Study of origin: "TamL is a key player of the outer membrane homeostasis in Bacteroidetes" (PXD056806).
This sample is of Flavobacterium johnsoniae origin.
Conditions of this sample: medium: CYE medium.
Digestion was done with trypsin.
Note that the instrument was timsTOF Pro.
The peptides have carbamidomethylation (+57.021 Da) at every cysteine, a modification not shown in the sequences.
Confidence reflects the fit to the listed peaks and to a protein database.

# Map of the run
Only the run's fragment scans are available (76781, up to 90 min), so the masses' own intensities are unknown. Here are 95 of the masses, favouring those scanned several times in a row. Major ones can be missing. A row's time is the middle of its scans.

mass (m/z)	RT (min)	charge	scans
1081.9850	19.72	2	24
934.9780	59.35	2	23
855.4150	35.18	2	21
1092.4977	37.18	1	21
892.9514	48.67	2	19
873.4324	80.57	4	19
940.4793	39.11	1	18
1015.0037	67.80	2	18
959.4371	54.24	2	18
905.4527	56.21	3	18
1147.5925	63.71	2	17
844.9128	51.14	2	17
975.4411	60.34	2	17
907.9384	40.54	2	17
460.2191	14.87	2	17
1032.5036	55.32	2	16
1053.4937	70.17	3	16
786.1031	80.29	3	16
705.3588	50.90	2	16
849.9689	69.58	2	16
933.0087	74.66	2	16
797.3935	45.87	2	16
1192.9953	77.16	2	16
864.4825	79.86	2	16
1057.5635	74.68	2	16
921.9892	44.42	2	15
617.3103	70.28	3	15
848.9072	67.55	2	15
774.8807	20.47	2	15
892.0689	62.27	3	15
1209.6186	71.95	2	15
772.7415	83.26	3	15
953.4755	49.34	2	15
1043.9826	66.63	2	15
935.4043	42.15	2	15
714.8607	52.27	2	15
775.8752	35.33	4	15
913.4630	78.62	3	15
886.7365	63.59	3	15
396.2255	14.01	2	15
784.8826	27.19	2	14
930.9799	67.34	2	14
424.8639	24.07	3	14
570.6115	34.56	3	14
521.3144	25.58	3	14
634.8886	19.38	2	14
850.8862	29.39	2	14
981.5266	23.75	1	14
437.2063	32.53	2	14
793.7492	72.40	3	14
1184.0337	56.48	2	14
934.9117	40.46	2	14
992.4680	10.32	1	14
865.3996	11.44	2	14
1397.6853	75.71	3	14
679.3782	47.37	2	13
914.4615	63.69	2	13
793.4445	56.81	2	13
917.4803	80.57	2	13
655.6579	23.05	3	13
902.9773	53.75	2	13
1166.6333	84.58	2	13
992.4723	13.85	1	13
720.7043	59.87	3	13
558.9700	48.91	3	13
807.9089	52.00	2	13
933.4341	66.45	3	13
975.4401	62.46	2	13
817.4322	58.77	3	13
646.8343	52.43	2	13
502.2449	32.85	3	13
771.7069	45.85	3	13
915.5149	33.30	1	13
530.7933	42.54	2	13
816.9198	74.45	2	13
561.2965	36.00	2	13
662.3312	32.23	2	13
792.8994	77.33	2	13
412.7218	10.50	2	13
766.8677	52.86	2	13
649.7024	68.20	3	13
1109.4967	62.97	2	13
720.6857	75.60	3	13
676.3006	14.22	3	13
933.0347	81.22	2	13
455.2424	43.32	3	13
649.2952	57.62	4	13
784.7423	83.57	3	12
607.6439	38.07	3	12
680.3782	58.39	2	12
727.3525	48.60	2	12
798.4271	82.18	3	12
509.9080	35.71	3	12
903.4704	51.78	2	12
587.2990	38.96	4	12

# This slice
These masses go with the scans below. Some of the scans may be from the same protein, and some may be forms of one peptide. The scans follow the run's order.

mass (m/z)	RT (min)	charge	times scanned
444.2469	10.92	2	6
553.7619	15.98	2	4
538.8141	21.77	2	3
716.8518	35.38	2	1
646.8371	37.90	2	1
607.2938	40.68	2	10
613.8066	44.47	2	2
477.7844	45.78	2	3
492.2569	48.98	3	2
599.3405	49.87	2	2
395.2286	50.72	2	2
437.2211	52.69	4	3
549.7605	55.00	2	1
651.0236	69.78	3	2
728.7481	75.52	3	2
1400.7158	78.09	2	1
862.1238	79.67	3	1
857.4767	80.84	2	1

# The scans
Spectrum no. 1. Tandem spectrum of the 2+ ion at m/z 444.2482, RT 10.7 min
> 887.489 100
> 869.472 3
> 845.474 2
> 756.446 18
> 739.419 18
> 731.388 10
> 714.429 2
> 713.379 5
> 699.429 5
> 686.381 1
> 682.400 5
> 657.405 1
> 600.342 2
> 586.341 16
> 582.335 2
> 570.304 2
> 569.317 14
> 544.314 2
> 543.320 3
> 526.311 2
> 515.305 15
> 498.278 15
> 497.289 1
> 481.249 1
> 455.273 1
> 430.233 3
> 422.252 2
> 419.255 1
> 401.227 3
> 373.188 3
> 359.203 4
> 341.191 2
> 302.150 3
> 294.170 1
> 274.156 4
Matched peaks:
m/z 274.16: a3+
m/z 302.15: b3+
m/z 341.19: int. PSR
m/z 373.19: b4+
m/z 401.23: y3-NH3+
m/z 497.29: y4-H2O+
m/z 498.28: y4-NH3+
m/z 515.31: y4+
m/z 569.32: y5-NH3+
m/z 586.34: y5+
m/z 682.40: y6-NH3+
m/z 699.43: y6+
m/z 713.38: b7+
m/z 739.42: y7-NH3+
m/z 756.45: y7+
m/z 887.49: precursor+
Rank 1: MGIAPSRR (0.99)
Source protein: Small ribosomal subunit protein uS4 (rpsD, A5FN16)

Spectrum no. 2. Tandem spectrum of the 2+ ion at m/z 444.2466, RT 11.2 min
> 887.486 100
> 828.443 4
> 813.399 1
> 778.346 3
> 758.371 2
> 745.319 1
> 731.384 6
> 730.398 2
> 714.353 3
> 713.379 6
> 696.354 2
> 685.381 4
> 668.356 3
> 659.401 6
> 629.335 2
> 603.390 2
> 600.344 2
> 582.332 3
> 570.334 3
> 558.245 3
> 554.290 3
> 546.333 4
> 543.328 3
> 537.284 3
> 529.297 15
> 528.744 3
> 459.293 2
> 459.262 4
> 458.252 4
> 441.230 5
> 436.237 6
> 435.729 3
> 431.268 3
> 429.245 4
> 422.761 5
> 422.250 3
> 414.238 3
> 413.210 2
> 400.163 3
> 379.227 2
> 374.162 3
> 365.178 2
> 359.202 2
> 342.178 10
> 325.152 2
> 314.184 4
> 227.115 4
Matched peaks:
m/z 342.18: y3-NH3+
m/z 359.20: y3+
m/z 413.21: y4-NH3+
m/z 435.73: precursor-NH3++
m/z 441.23: b4-NH3+
m/z 458.25: b4+
m/z 529.30: b5+
m/z 543.33: y5+
m/z 582.33: y6-H2O+
m/z 600.34: y6+
m/z 685.38: a7+
m/z 696.35: b7-NH3+
m/z 713.38: b7+
m/z 714.35: y7-NH3+
m/z 731.38: y7+
m/z 887.49: precursor+
Rank 1: RMGIAPSR (0.99)
Source protein: Small ribosomal subunit protein uS4 (rpsD, A5FN16)

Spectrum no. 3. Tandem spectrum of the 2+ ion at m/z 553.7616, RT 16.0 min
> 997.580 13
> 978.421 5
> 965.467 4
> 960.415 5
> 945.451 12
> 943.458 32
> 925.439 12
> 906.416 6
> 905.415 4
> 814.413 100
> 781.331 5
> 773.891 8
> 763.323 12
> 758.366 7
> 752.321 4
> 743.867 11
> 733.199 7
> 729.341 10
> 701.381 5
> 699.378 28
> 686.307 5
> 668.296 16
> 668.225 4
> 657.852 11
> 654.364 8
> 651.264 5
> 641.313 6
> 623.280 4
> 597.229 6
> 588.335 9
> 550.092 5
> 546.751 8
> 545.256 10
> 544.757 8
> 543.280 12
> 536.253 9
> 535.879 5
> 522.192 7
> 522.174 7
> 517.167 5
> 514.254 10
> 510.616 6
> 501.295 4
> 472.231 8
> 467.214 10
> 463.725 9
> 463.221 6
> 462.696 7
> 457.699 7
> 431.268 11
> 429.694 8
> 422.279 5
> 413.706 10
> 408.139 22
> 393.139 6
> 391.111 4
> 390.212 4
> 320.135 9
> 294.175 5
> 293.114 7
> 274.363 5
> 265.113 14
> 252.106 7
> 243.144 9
Matched peaks:
m/z 293.11: b2+
m/z 390.21: int. NKF
m/z 393.14: int. DYN
m/z 408.14: b3+
m/z 422.28: y3+
m/z 463.22: y7-H2O++
m/z 472.23: y7++
m/z 544.76: precursor-H2O++
m/z 545.26: precursor-NH3++
m/z 668.23: b5-NH3+
m/z 699.38: y5+
m/z 814.41: y6+
m/z 925.44: y7-H2O+
m/z 943.46: y7+
m/z 960.42: b7+
Rank 1: YEDYNKFK (0.99)
Source protein: Outer membrane protein beta-barrel domain-containing protein (SAMN05444388_102608, A0A1M6WKS6)

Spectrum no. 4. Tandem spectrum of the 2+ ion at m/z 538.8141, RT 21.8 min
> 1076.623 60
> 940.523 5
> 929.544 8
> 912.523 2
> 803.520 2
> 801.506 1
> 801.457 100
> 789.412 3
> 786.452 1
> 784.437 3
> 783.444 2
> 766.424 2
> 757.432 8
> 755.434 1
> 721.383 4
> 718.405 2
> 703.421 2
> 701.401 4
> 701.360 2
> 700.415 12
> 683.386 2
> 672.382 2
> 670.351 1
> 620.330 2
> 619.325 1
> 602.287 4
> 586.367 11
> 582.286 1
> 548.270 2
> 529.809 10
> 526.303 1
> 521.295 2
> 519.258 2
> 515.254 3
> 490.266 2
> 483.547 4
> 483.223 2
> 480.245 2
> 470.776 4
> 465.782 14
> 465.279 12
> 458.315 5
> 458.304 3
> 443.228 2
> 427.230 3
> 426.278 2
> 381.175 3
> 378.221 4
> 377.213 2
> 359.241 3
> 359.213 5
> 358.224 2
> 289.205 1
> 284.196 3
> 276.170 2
Matched peaks:
m/z 276.17: b2+
m/z 284.20: int. VAL
m/z 359.21: b3-H2O+
m/z 359.24: y3+
m/z 377.21: b3+
m/z 443.23: int. TNQV
m/z 458.30: y4+
m/z 465.28: y8++
m/z 465.78: y8++ isotope
m/z 529.81: precursor-H2O++
m/z 586.37: y5+
m/z 602.29: b5-NH3+
m/z 619.33: b5+
m/z 683.39: y6-NH3+
m/z 700.42: y6+
m/z 701.36: b6-NH3+
m/z 783.44: y7-H2O+
m/z 784.44: y7-NH3+
m/z 789.41: b7+
m/z 801.46: y7+
m/z 912.52: y8-NH3+
m/z 929.54: y8+
m/z 1076.62: precursor+
Rank 1: FKTNQVALR (0.99)
Source protein: Outer membrane protein beta-barrel domain-containing protein (SAMN05444388_102608, A0A1M6WKS6)

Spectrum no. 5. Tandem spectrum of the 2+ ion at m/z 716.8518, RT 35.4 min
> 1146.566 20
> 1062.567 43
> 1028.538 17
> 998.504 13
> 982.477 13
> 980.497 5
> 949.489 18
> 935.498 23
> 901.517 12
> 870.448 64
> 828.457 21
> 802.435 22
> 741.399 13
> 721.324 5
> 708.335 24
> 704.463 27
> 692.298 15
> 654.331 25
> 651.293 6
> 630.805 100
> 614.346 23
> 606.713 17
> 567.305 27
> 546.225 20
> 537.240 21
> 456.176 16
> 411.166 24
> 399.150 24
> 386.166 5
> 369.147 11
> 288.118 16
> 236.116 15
Matched peaks:
m/z 546.23: y4-NH3+
m/z 651.29: y10-H2O++
m/z 692.30: y5+
m/z 708.34: precursor-NH3++
m/z 741.40: b6+
m/z 870.45: b7+
Rank 1: INDKNREDCIR (0.60)
Source protein: Uncharacterized protein (Fjoh_1797, A5FIY8), if the peptide is right

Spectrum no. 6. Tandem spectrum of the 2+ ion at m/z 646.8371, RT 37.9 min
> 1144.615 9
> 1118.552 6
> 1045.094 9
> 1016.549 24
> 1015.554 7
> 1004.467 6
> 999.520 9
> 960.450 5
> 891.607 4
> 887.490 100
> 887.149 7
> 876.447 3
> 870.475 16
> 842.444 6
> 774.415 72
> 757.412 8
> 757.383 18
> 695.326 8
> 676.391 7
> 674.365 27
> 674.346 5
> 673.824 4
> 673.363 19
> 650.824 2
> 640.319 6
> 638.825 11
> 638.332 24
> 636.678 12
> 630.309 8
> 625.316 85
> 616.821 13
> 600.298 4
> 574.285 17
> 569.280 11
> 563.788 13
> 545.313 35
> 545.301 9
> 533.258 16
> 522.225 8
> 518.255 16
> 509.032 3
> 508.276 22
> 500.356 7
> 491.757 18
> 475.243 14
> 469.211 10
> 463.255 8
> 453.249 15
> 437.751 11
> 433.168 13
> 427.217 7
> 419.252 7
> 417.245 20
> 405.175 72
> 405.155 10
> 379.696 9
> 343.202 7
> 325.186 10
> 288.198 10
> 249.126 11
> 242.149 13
Matched peaks: nothing assigned
Rank 1: no confident match
Several fragments fit a peptide of similar m/z: FEQLTQQEIR, charge 2, m/z 646.33; its peaks: b3+ 405.18, y3+ 417.25, y4+ 545.30, y5+ 673.36, y6+ 774.42, y7+ 887.49, b8+ 1004.47, y8+ 1015.55

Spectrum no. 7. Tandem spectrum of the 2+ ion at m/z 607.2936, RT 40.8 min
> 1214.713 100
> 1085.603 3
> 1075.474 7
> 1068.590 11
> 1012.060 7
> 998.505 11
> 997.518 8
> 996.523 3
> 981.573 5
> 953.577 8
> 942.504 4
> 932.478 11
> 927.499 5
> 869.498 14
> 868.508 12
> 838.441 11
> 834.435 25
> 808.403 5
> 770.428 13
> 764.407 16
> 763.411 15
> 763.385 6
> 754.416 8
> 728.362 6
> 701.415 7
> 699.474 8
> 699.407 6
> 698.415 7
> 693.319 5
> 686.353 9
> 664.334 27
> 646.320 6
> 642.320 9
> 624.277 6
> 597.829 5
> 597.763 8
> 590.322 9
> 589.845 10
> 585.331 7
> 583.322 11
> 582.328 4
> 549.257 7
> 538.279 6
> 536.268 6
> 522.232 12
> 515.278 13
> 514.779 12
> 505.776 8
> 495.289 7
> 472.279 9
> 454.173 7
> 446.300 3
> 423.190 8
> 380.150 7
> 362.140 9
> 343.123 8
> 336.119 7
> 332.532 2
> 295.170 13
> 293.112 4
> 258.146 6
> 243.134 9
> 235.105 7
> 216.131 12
Matched peaks:
m/z 258.15: y2-H2O+
m/z 362.14: b3-H2O+
m/z 380.15: b3+
m/z 423.19: y3+
m/z 472.28: y4-CH4SO+
m/z 536.27: y4+
m/z 646.32: y5-H2O+
m/z 664.33: y5+
m/z 699.41: y6-CH4SO+
m/z 763.41: y6+
m/z 834.44: y7+
m/z 997.52: y8+
Rank 1: SEYAVQLM[Oxidation]EK (0.99)
Source protein: Small ribosomal subunit protein uS4 (rpsD, A5FN16)

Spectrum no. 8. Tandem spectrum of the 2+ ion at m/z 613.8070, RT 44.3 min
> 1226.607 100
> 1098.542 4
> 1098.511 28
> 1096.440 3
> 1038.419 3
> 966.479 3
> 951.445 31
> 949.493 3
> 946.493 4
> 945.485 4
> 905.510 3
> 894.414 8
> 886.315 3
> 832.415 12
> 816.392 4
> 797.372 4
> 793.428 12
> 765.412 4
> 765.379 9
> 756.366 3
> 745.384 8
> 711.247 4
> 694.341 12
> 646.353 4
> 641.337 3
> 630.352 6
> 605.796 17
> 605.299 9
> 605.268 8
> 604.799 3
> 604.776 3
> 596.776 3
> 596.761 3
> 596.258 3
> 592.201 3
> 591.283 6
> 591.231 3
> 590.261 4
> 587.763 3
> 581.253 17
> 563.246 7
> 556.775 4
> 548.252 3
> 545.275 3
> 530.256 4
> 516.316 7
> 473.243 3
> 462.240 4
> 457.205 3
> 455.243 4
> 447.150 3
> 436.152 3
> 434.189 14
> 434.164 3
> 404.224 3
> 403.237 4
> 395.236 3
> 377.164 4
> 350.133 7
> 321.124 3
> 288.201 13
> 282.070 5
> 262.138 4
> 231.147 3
Matched peaks:
m/z 262.14: y2+
m/z 377.16: y3+
m/z 434.19: y4+
m/z 462.24: b4+
m/z 563.25: y5-H2O+
m/z 581.25: y5+
m/z 604.80: precursor-H2O++
m/z 605.30: precursor-NH3++
m/z 646.35: b6+
m/z 694.34: y6+
m/z 765.38: y7+
m/z 793.43: b7+
m/z 894.41: y8+
m/z 951.45: y9+
m/z 1098.51: y10+
m/z 1226.61: precursor+
Rank 1: KFGEAIFGDDK (0.99)
Source protein: Small ribosomal subunit protein uS4 (rpsD, A5FN16)

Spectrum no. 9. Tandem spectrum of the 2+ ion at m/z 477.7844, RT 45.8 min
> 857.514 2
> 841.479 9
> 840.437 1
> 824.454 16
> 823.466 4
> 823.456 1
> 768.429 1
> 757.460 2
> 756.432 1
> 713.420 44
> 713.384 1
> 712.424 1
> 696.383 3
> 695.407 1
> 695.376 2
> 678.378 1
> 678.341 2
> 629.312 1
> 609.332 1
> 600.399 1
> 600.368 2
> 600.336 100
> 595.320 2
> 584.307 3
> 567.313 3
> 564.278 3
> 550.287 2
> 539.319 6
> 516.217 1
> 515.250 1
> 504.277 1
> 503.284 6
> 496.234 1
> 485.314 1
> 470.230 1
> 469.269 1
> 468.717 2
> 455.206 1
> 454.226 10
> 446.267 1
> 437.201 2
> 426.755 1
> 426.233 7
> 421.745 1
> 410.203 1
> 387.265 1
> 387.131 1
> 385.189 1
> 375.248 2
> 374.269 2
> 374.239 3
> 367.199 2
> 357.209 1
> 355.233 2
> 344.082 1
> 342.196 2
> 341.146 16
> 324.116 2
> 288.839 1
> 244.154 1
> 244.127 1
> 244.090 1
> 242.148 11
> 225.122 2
Matched peaks:
m/z 225.12: b2-NH3+
m/z 242.15: b2+
m/z 341.15: int. PEN
m/z 355.23: b3+
m/z 357.21: y6++
m/z 374.24: y3+
m/z 454.23: int. IPEN
m/z 469.27: precursor-NH3++
m/z 503.28: y4+
m/z 600.34: y5+
m/z 678.34: b6-NH3+
m/z 695.38: b6+
m/z 695.41: y6-H2O+
m/z 713.42: y6+
m/z 823.47: y7-H2O+
m/z 824.45: y7-NH3+
m/z 841.48: y7+
Rank 1: LQIPENIK (0.99)
Source protein: Small ribosomal subunit protein uS4 (rpsD, A5FN16)

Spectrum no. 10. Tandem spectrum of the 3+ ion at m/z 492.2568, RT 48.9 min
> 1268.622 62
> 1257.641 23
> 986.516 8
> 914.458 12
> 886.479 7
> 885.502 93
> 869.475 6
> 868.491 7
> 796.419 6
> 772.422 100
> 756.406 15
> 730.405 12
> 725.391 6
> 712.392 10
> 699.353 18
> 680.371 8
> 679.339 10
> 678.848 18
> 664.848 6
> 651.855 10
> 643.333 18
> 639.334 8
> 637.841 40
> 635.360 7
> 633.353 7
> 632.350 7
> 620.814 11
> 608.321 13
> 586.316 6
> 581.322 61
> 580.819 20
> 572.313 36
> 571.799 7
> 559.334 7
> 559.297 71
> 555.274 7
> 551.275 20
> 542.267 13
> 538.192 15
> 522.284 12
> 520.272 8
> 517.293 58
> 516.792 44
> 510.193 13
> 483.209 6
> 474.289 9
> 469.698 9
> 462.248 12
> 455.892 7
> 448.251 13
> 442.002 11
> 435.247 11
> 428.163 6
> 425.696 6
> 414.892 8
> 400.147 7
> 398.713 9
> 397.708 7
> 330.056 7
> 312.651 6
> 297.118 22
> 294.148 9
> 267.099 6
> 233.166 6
Matched peaks:
m/z 297.12: b3-H2O+
m/z 462.25: y3+
m/z 516.79: y8++
m/z 542.27: y4-NH3+
m/z 559.30: y4+
m/z 572.31: y9-NH3++
m/z 580.82: y9++
m/z 637.84: y10++
m/z 664.85: y11-NH3++
m/z 772.42: y6+
m/z 868.49: y7-NH3+
m/z 885.50: y7+
m/z 1257.64: y10-NH3+
Rank 1: EANQFLGRPWTR (0.99)
Source protein: Starch-binding associating with outer membrane (SAMN05444388_11738, A0A1M5VFK1)

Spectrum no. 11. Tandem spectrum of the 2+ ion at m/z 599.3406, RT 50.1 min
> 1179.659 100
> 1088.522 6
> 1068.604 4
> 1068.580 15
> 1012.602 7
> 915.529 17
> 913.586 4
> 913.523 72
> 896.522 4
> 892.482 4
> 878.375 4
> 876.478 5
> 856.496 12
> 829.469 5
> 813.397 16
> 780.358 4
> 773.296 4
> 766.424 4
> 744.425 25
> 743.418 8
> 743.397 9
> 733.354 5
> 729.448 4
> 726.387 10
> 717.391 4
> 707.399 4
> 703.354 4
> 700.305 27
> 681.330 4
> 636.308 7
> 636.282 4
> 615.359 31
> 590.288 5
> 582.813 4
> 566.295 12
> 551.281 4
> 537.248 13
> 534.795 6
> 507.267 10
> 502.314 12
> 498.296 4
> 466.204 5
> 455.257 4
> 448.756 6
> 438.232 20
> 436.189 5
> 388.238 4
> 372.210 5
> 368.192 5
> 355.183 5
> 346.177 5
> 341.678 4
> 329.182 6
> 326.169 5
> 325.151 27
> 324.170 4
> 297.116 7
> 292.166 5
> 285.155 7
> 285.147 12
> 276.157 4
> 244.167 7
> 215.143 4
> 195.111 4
Matched peaks:
m/z 285.16: b3+
m/z 324.17: b4-H2O+
m/z 325.15: b4-NH3+
m/z 372.21: y6++
m/z 388.24: y3+
m/z 438.23: b5-NH3+
m/z 448.76: y8-NH3++
m/z 455.26: b5+
m/z 566.30: b6-NH3+
m/z 615.36: y5+
m/z 726.39: y6-NH3+
m/z 743.42: y6+
m/z 856.50: y7+
m/z 892.48: b9-NH3+
m/z 913.52: y8+
m/z 1012.60: y9+
Rank 1: QGVGLQNIVNR (0.99)
Source protein: 2TM domain-containing protein (SAMN05444388_102487, A0A1M6WWH5)

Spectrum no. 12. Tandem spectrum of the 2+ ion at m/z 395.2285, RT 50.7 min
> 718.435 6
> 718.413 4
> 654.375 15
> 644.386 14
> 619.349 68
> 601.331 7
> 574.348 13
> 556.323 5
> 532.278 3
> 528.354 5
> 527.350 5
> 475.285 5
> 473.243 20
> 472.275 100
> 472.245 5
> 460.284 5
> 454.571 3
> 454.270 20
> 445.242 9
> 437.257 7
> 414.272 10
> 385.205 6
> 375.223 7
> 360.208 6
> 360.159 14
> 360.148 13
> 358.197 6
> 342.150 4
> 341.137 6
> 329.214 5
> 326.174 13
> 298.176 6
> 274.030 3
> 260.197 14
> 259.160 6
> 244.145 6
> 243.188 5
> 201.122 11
Matched peaks:
m/z 260.20: y2+
m/z 358.20: y3-NH3+
m/z 375.22: y3+
m/z 454.27: y4-H2O+
m/z 472.28: y4+
m/z 473.24: int. FPDL
m/z 601.33: y5-H2O+
m/z 619.35: y5+
m/z 718.41: y6+
Rank 1: AVFPDLK (0.99)
Source protein: Starch-binding associating with outer membrane (SAMN05444388_11738, A0A1M5VFK1)

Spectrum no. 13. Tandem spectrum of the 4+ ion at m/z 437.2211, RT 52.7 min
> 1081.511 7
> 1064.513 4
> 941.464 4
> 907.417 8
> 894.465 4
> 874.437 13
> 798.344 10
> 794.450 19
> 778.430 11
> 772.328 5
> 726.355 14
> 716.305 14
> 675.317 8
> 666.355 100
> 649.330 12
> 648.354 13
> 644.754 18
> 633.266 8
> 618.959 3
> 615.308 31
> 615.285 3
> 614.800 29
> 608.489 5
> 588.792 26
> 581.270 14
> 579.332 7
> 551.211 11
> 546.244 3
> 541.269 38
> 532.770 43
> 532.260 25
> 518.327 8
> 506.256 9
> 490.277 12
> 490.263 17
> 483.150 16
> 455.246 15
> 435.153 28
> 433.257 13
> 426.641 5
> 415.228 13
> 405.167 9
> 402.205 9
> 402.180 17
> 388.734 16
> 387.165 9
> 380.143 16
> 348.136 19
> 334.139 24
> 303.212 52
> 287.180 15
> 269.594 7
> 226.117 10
Matched peaks:
m/z 303.21: y2+
m/z 334.14: b3+
m/z 387.17: b4-H2O+
m/z 415.23: y3-NH3+
m/z 435.15: int. FGDD
m/z 455.25: y7++
m/z 532.26: y9-H2O++
m/z 541.27: y9++
m/z 579.33: y4+
m/z 614.80: y10++
m/z 648.35: y5-H2O+
m/z 649.33: y5-NH3+
m/z 666.36: y5+
m/z 794.45: y6+
m/z 1064.51: y9-NH3+
m/z 1081.51: y9+
Rank 1: FGEAIFGDDKSFEKR (0.99)
Source protein: Small ribosomal subunit protein uS4 (rpsD, A5FN16)

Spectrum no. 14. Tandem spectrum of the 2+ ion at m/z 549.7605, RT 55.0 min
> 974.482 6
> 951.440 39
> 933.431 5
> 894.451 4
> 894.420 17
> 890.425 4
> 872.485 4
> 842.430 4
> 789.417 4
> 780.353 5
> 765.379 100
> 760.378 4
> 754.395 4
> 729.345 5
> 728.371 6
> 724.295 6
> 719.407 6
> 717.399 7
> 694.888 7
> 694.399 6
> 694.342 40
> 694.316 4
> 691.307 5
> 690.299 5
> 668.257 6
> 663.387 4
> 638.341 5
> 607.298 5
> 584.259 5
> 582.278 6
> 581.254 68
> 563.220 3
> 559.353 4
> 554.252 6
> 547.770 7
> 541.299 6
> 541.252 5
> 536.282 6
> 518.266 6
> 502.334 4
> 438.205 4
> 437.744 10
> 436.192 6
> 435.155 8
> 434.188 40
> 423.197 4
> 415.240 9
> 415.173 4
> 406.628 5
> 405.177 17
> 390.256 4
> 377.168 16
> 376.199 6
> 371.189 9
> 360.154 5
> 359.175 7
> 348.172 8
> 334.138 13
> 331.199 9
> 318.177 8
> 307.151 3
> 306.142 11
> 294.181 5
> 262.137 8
Compared with scan 8, the neutral mass is about 128.09 Da lighter. The peaks in common include scan 8's y2+, y3+, y4+, y5+, y6+, y7+, y8+ and y9+. Shifted by that mass: that scan's b4+ to 334.14 (b3+ here), b6+ to 518.27 (b5+ here).
Matched peaks:
m/z 262.14: y2+
m/z 306.14: a3+
m/z 334.14: b3+
m/z 377.17: y3+
m/z 405.18: b4+
m/z 434.19: y4+
m/z 518.27: b5+
m/z 541.25: precursor-NH3++
m/z 581.25: y5+
m/z 694.34: y6+
m/z 765.38: y7+
m/z 894.42: y8+
m/z 933.43: y9-H2O+
m/z 951.44: y9+
Rank 1: FGEAIFGDDK (0.99)
Source protein: Small ribosomal subunit protein uS4 (rpsD, A5FN16)

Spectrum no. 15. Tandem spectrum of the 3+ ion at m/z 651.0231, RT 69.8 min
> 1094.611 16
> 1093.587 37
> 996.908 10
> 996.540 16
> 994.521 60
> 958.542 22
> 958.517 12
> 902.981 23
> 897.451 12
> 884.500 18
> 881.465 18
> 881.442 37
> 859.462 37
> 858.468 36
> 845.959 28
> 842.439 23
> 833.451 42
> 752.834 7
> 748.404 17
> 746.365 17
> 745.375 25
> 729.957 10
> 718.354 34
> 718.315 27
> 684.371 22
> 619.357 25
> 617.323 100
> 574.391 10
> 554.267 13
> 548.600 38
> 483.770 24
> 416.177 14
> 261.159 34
Matched peaks:
m/z 261.16: b2+
m/z 617.32: y5+
m/z 745.38: y6+
m/z 845.96: y14++
m/z 858.47: y7+
m/z 881.44: b7+
m/z 902.98: b15++
m/z 994.52: b8+
m/z 1093.59: b9+
Rank 1: IFVDKDYLVIQNDLQK (0.90)
Source protein: 2TM domain-containing protein (SAMN05444388_102487, A0A1M6WWH5)

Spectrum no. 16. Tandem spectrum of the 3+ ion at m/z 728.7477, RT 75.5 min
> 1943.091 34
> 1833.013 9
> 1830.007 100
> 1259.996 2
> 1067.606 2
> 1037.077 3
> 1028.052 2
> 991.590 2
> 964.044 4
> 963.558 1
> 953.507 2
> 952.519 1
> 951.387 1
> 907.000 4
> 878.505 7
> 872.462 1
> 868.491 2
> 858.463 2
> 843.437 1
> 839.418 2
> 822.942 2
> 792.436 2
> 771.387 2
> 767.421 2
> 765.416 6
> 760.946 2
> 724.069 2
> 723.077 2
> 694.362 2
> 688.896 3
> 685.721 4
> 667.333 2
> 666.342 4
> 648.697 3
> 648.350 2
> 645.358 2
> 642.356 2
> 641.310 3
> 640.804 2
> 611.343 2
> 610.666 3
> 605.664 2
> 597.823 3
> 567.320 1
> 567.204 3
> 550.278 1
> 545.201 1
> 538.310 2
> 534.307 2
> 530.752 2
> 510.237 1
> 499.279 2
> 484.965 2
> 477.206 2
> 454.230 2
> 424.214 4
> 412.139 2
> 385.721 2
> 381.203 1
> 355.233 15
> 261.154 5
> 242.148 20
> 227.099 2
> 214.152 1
Against scan 9, the neutral mass is about 1229.67 Da heavier. The peaks in common include scan 9's b2+ and b3+. Shifted by that mass: that scan's y5+ to 1830.01 (y15+ here), y6+ to 1943.09 (y16+ here).
Matched peaks:
m/z 214.15: a2+
m/z 242.15: b2+
m/z 261.15: y2+
m/z 355.23: b3+
m/z 424.21: y3+
m/z 454.23: int. IPEN
m/z 645.36: b11-NH3++
m/z 666.34: y5+
m/z 688.90: y11++
m/z 723.08: precursor-NH3+++
m/z 765.42: y6+
m/z 858.46: y14-NH3++
m/z 878.51: y7+
m/z 907.00: y15-NH3++
m/z 991.59: y8+
m/z 1830.01: y15+
m/z 1943.09: y16+
Rank 1: LQIPENIKEQLIVELYNK (0.99)
Source protein: Small ribosomal subunit protein uS4 (rpsD, A5FN16)

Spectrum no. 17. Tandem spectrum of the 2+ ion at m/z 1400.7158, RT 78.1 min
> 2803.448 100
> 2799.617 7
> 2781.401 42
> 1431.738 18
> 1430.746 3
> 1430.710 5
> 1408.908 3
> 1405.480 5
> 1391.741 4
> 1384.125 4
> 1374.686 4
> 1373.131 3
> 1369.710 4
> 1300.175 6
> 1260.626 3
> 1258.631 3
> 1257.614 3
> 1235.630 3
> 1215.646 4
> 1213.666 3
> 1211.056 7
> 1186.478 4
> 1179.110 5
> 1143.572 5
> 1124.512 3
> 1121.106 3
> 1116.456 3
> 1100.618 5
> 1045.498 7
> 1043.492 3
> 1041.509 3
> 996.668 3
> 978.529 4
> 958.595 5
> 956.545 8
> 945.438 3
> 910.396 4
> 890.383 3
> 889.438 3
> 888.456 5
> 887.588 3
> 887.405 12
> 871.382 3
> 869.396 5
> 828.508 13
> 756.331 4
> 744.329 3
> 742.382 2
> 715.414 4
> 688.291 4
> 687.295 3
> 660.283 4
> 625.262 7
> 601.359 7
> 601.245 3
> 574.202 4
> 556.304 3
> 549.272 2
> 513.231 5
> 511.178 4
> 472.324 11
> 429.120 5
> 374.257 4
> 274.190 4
Matched peaks: nothing assigned
Rank 1: not identified

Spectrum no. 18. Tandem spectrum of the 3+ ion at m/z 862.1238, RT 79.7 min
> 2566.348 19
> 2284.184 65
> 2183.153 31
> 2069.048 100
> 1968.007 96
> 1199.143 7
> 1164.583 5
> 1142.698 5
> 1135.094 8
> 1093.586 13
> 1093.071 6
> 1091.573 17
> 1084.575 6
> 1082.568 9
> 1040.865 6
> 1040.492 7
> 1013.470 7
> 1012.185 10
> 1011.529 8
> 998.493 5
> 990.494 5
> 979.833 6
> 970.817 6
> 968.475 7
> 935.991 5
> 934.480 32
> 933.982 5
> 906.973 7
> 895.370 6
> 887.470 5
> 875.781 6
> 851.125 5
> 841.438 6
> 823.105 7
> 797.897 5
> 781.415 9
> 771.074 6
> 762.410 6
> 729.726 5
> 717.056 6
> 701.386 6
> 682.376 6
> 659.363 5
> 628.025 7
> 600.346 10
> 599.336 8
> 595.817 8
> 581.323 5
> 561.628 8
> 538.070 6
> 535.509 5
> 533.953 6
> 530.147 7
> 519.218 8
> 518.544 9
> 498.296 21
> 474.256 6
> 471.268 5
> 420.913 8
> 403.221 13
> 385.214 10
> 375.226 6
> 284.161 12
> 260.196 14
Matched peaks:
m/z 260.20: y2+
m/z 284.16: b3-H2O+
m/z 375.23: y3+
m/z 385.21: b4-H2O+
m/z 403.22: b4+
m/z 498.30: b5-H2O+
m/z 599.34: b6-H2O+
m/z 659.36: y6+
m/z 781.42: y14++
m/z 933.98: y17++
m/z 1011.53: b19-NH3++
m/z 1082.57: y20-H2O++
m/z 1091.57: y20++
m/z 1968.01: y18+
m/z 2069.05: y19+
Rank 1: TSLTLTTGFTNLFLGKDDLGNDIK (0.90)
Source protein: Outer membrane protein beta-barrel domain-containing protein (SAMN05444388_102608, A0A1M6WKS6)

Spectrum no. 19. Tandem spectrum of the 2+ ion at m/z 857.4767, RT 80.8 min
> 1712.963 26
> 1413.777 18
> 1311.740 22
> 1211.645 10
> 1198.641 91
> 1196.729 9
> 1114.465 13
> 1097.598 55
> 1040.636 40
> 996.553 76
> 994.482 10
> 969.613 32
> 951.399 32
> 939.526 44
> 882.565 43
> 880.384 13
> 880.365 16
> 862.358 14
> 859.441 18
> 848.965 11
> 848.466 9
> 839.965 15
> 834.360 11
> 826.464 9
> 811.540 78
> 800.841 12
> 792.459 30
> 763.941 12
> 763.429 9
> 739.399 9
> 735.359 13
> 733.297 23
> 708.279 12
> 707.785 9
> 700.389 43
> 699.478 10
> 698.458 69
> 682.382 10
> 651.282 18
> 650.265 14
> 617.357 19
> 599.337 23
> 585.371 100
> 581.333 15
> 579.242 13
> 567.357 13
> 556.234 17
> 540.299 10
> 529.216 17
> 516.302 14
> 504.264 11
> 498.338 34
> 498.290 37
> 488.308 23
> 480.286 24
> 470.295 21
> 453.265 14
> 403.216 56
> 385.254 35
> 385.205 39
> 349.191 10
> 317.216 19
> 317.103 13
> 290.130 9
Compared with scan 18, the neutral mass is about 870.41 Da lighter. Shared peaks include that scan's b4+. Moved by the same mass: scan 18's y18+ to 1097.60 (y10+ here), y19+ to 1198.64 (y11+ here).
Matched peaks:
m/z 317.22: y3+
m/z 385.21: b4-H2O+
m/z 403.22: b4+
m/z 488.31: a5+
m/z 498.29: b5-H2O+
m/z 516.30: b5+
m/z 540.30: y10-H2O++
m/z 599.34: b6-H2O+
m/z 617.36: b6+
m/z 700.39: b7-H2O+
m/z 763.43: y14++
m/z 792.46: y7+
m/z 848.47: precursor-H2O++
m/z 848.97: precursor-NH3++
m/z 939.53: y8+
m/z 996.55: y9+
m/z 1097.60: y10+
m/z 1198.64: y11+
m/z 1311.74: y12+
Rank 1: TSLTLTTGFTNLFLGK (0.99)
Source protein: Outer membrane protein beta-barrel domain-containing protein (SAMN05444388_102608, A0A1M6WKS6)

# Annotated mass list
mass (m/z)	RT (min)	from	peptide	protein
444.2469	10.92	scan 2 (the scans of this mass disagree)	RMGIAPSR	rpsD
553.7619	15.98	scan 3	YEDYNKFK	Outer membrane protein beta-barrel domain-containing protein (A0A1M6WKS6)
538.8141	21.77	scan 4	FKTNQVALR	Outer membrane protein beta-barrel domain-containing protein (A0A1M6WKS6)
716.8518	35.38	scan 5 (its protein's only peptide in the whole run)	INDKNREDCIR (uncertain)	Uncharacterized protein (A5FIY8), if the peptide is right (rests on one peptide)
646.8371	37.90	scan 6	not assigned	-
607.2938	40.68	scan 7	SEYAVQLM[Oxidation]EK	rpsD
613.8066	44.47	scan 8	KFGEAIFGDDK	rpsD
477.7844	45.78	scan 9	LQIPENIK	rpsD
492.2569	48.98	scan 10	EANQFLGRPWTR	Starch-binding associating with outer membrane (A0A1M5VFK1)
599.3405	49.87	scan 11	QGVGLQNIVNR	2TM domain-containing protein (A0A1M6WWH5)
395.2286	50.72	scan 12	AVFPDLK	Starch-binding associating with outer membrane (A0A1M5VFK1)
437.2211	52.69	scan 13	FGEAIFGDDKSFEKR	rpsD
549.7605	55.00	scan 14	FGEAIFGDDK	rpsD
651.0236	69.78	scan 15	IFVDKDYLVIQNDLQK	2TM domain-containing protein (A0A1M6WWH5)
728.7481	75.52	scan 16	LQIPENIKEQLIVELYNK	rpsD
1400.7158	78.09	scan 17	not assigned	-
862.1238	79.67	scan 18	TSLTLTTGFTNLFLGKDDLGNDIK	Outer membrane protein beta-barrel domain-containing protein (A0A1M6WKS6)
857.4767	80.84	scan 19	TSLTLTTGFTNLFLGK	Outer membrane protein beta-barrel domain-containing protein (A0A1M6WKS6)

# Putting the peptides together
- Scans 1, 2, 7, 8, 9, 13, 14 and 16: 8 peptides of Small ribosomal subunit protein uS4 (rpsD, A5FN16). These scans cover residues 14-29, 46-55, 101-109 and 184-201 of its 201 residues.
- Scans 3, 4, 18 and 19: 4 peptides of Outer membrane protein beta-barrel domain-containing protein (SAMN05444388_102608, A0A1M6WKS6). These scans cover residues 67-90 and 150-164 of its 171 residues.
- Scans 10 and 12: 2 peptides of Starch-binding associating with outer membrane (SAMN05444388_11738, A0A1M5VFK1). These scans cover residues 187-193 and 348-359 of its 646 residues.
- Scans 11 and 15: 2 peptides of 2TM domain-containing protein (SAMN05444388_102487, A0A1M6WWH5). These scans cover residues 282-297 and 305-315 of its 445 residues.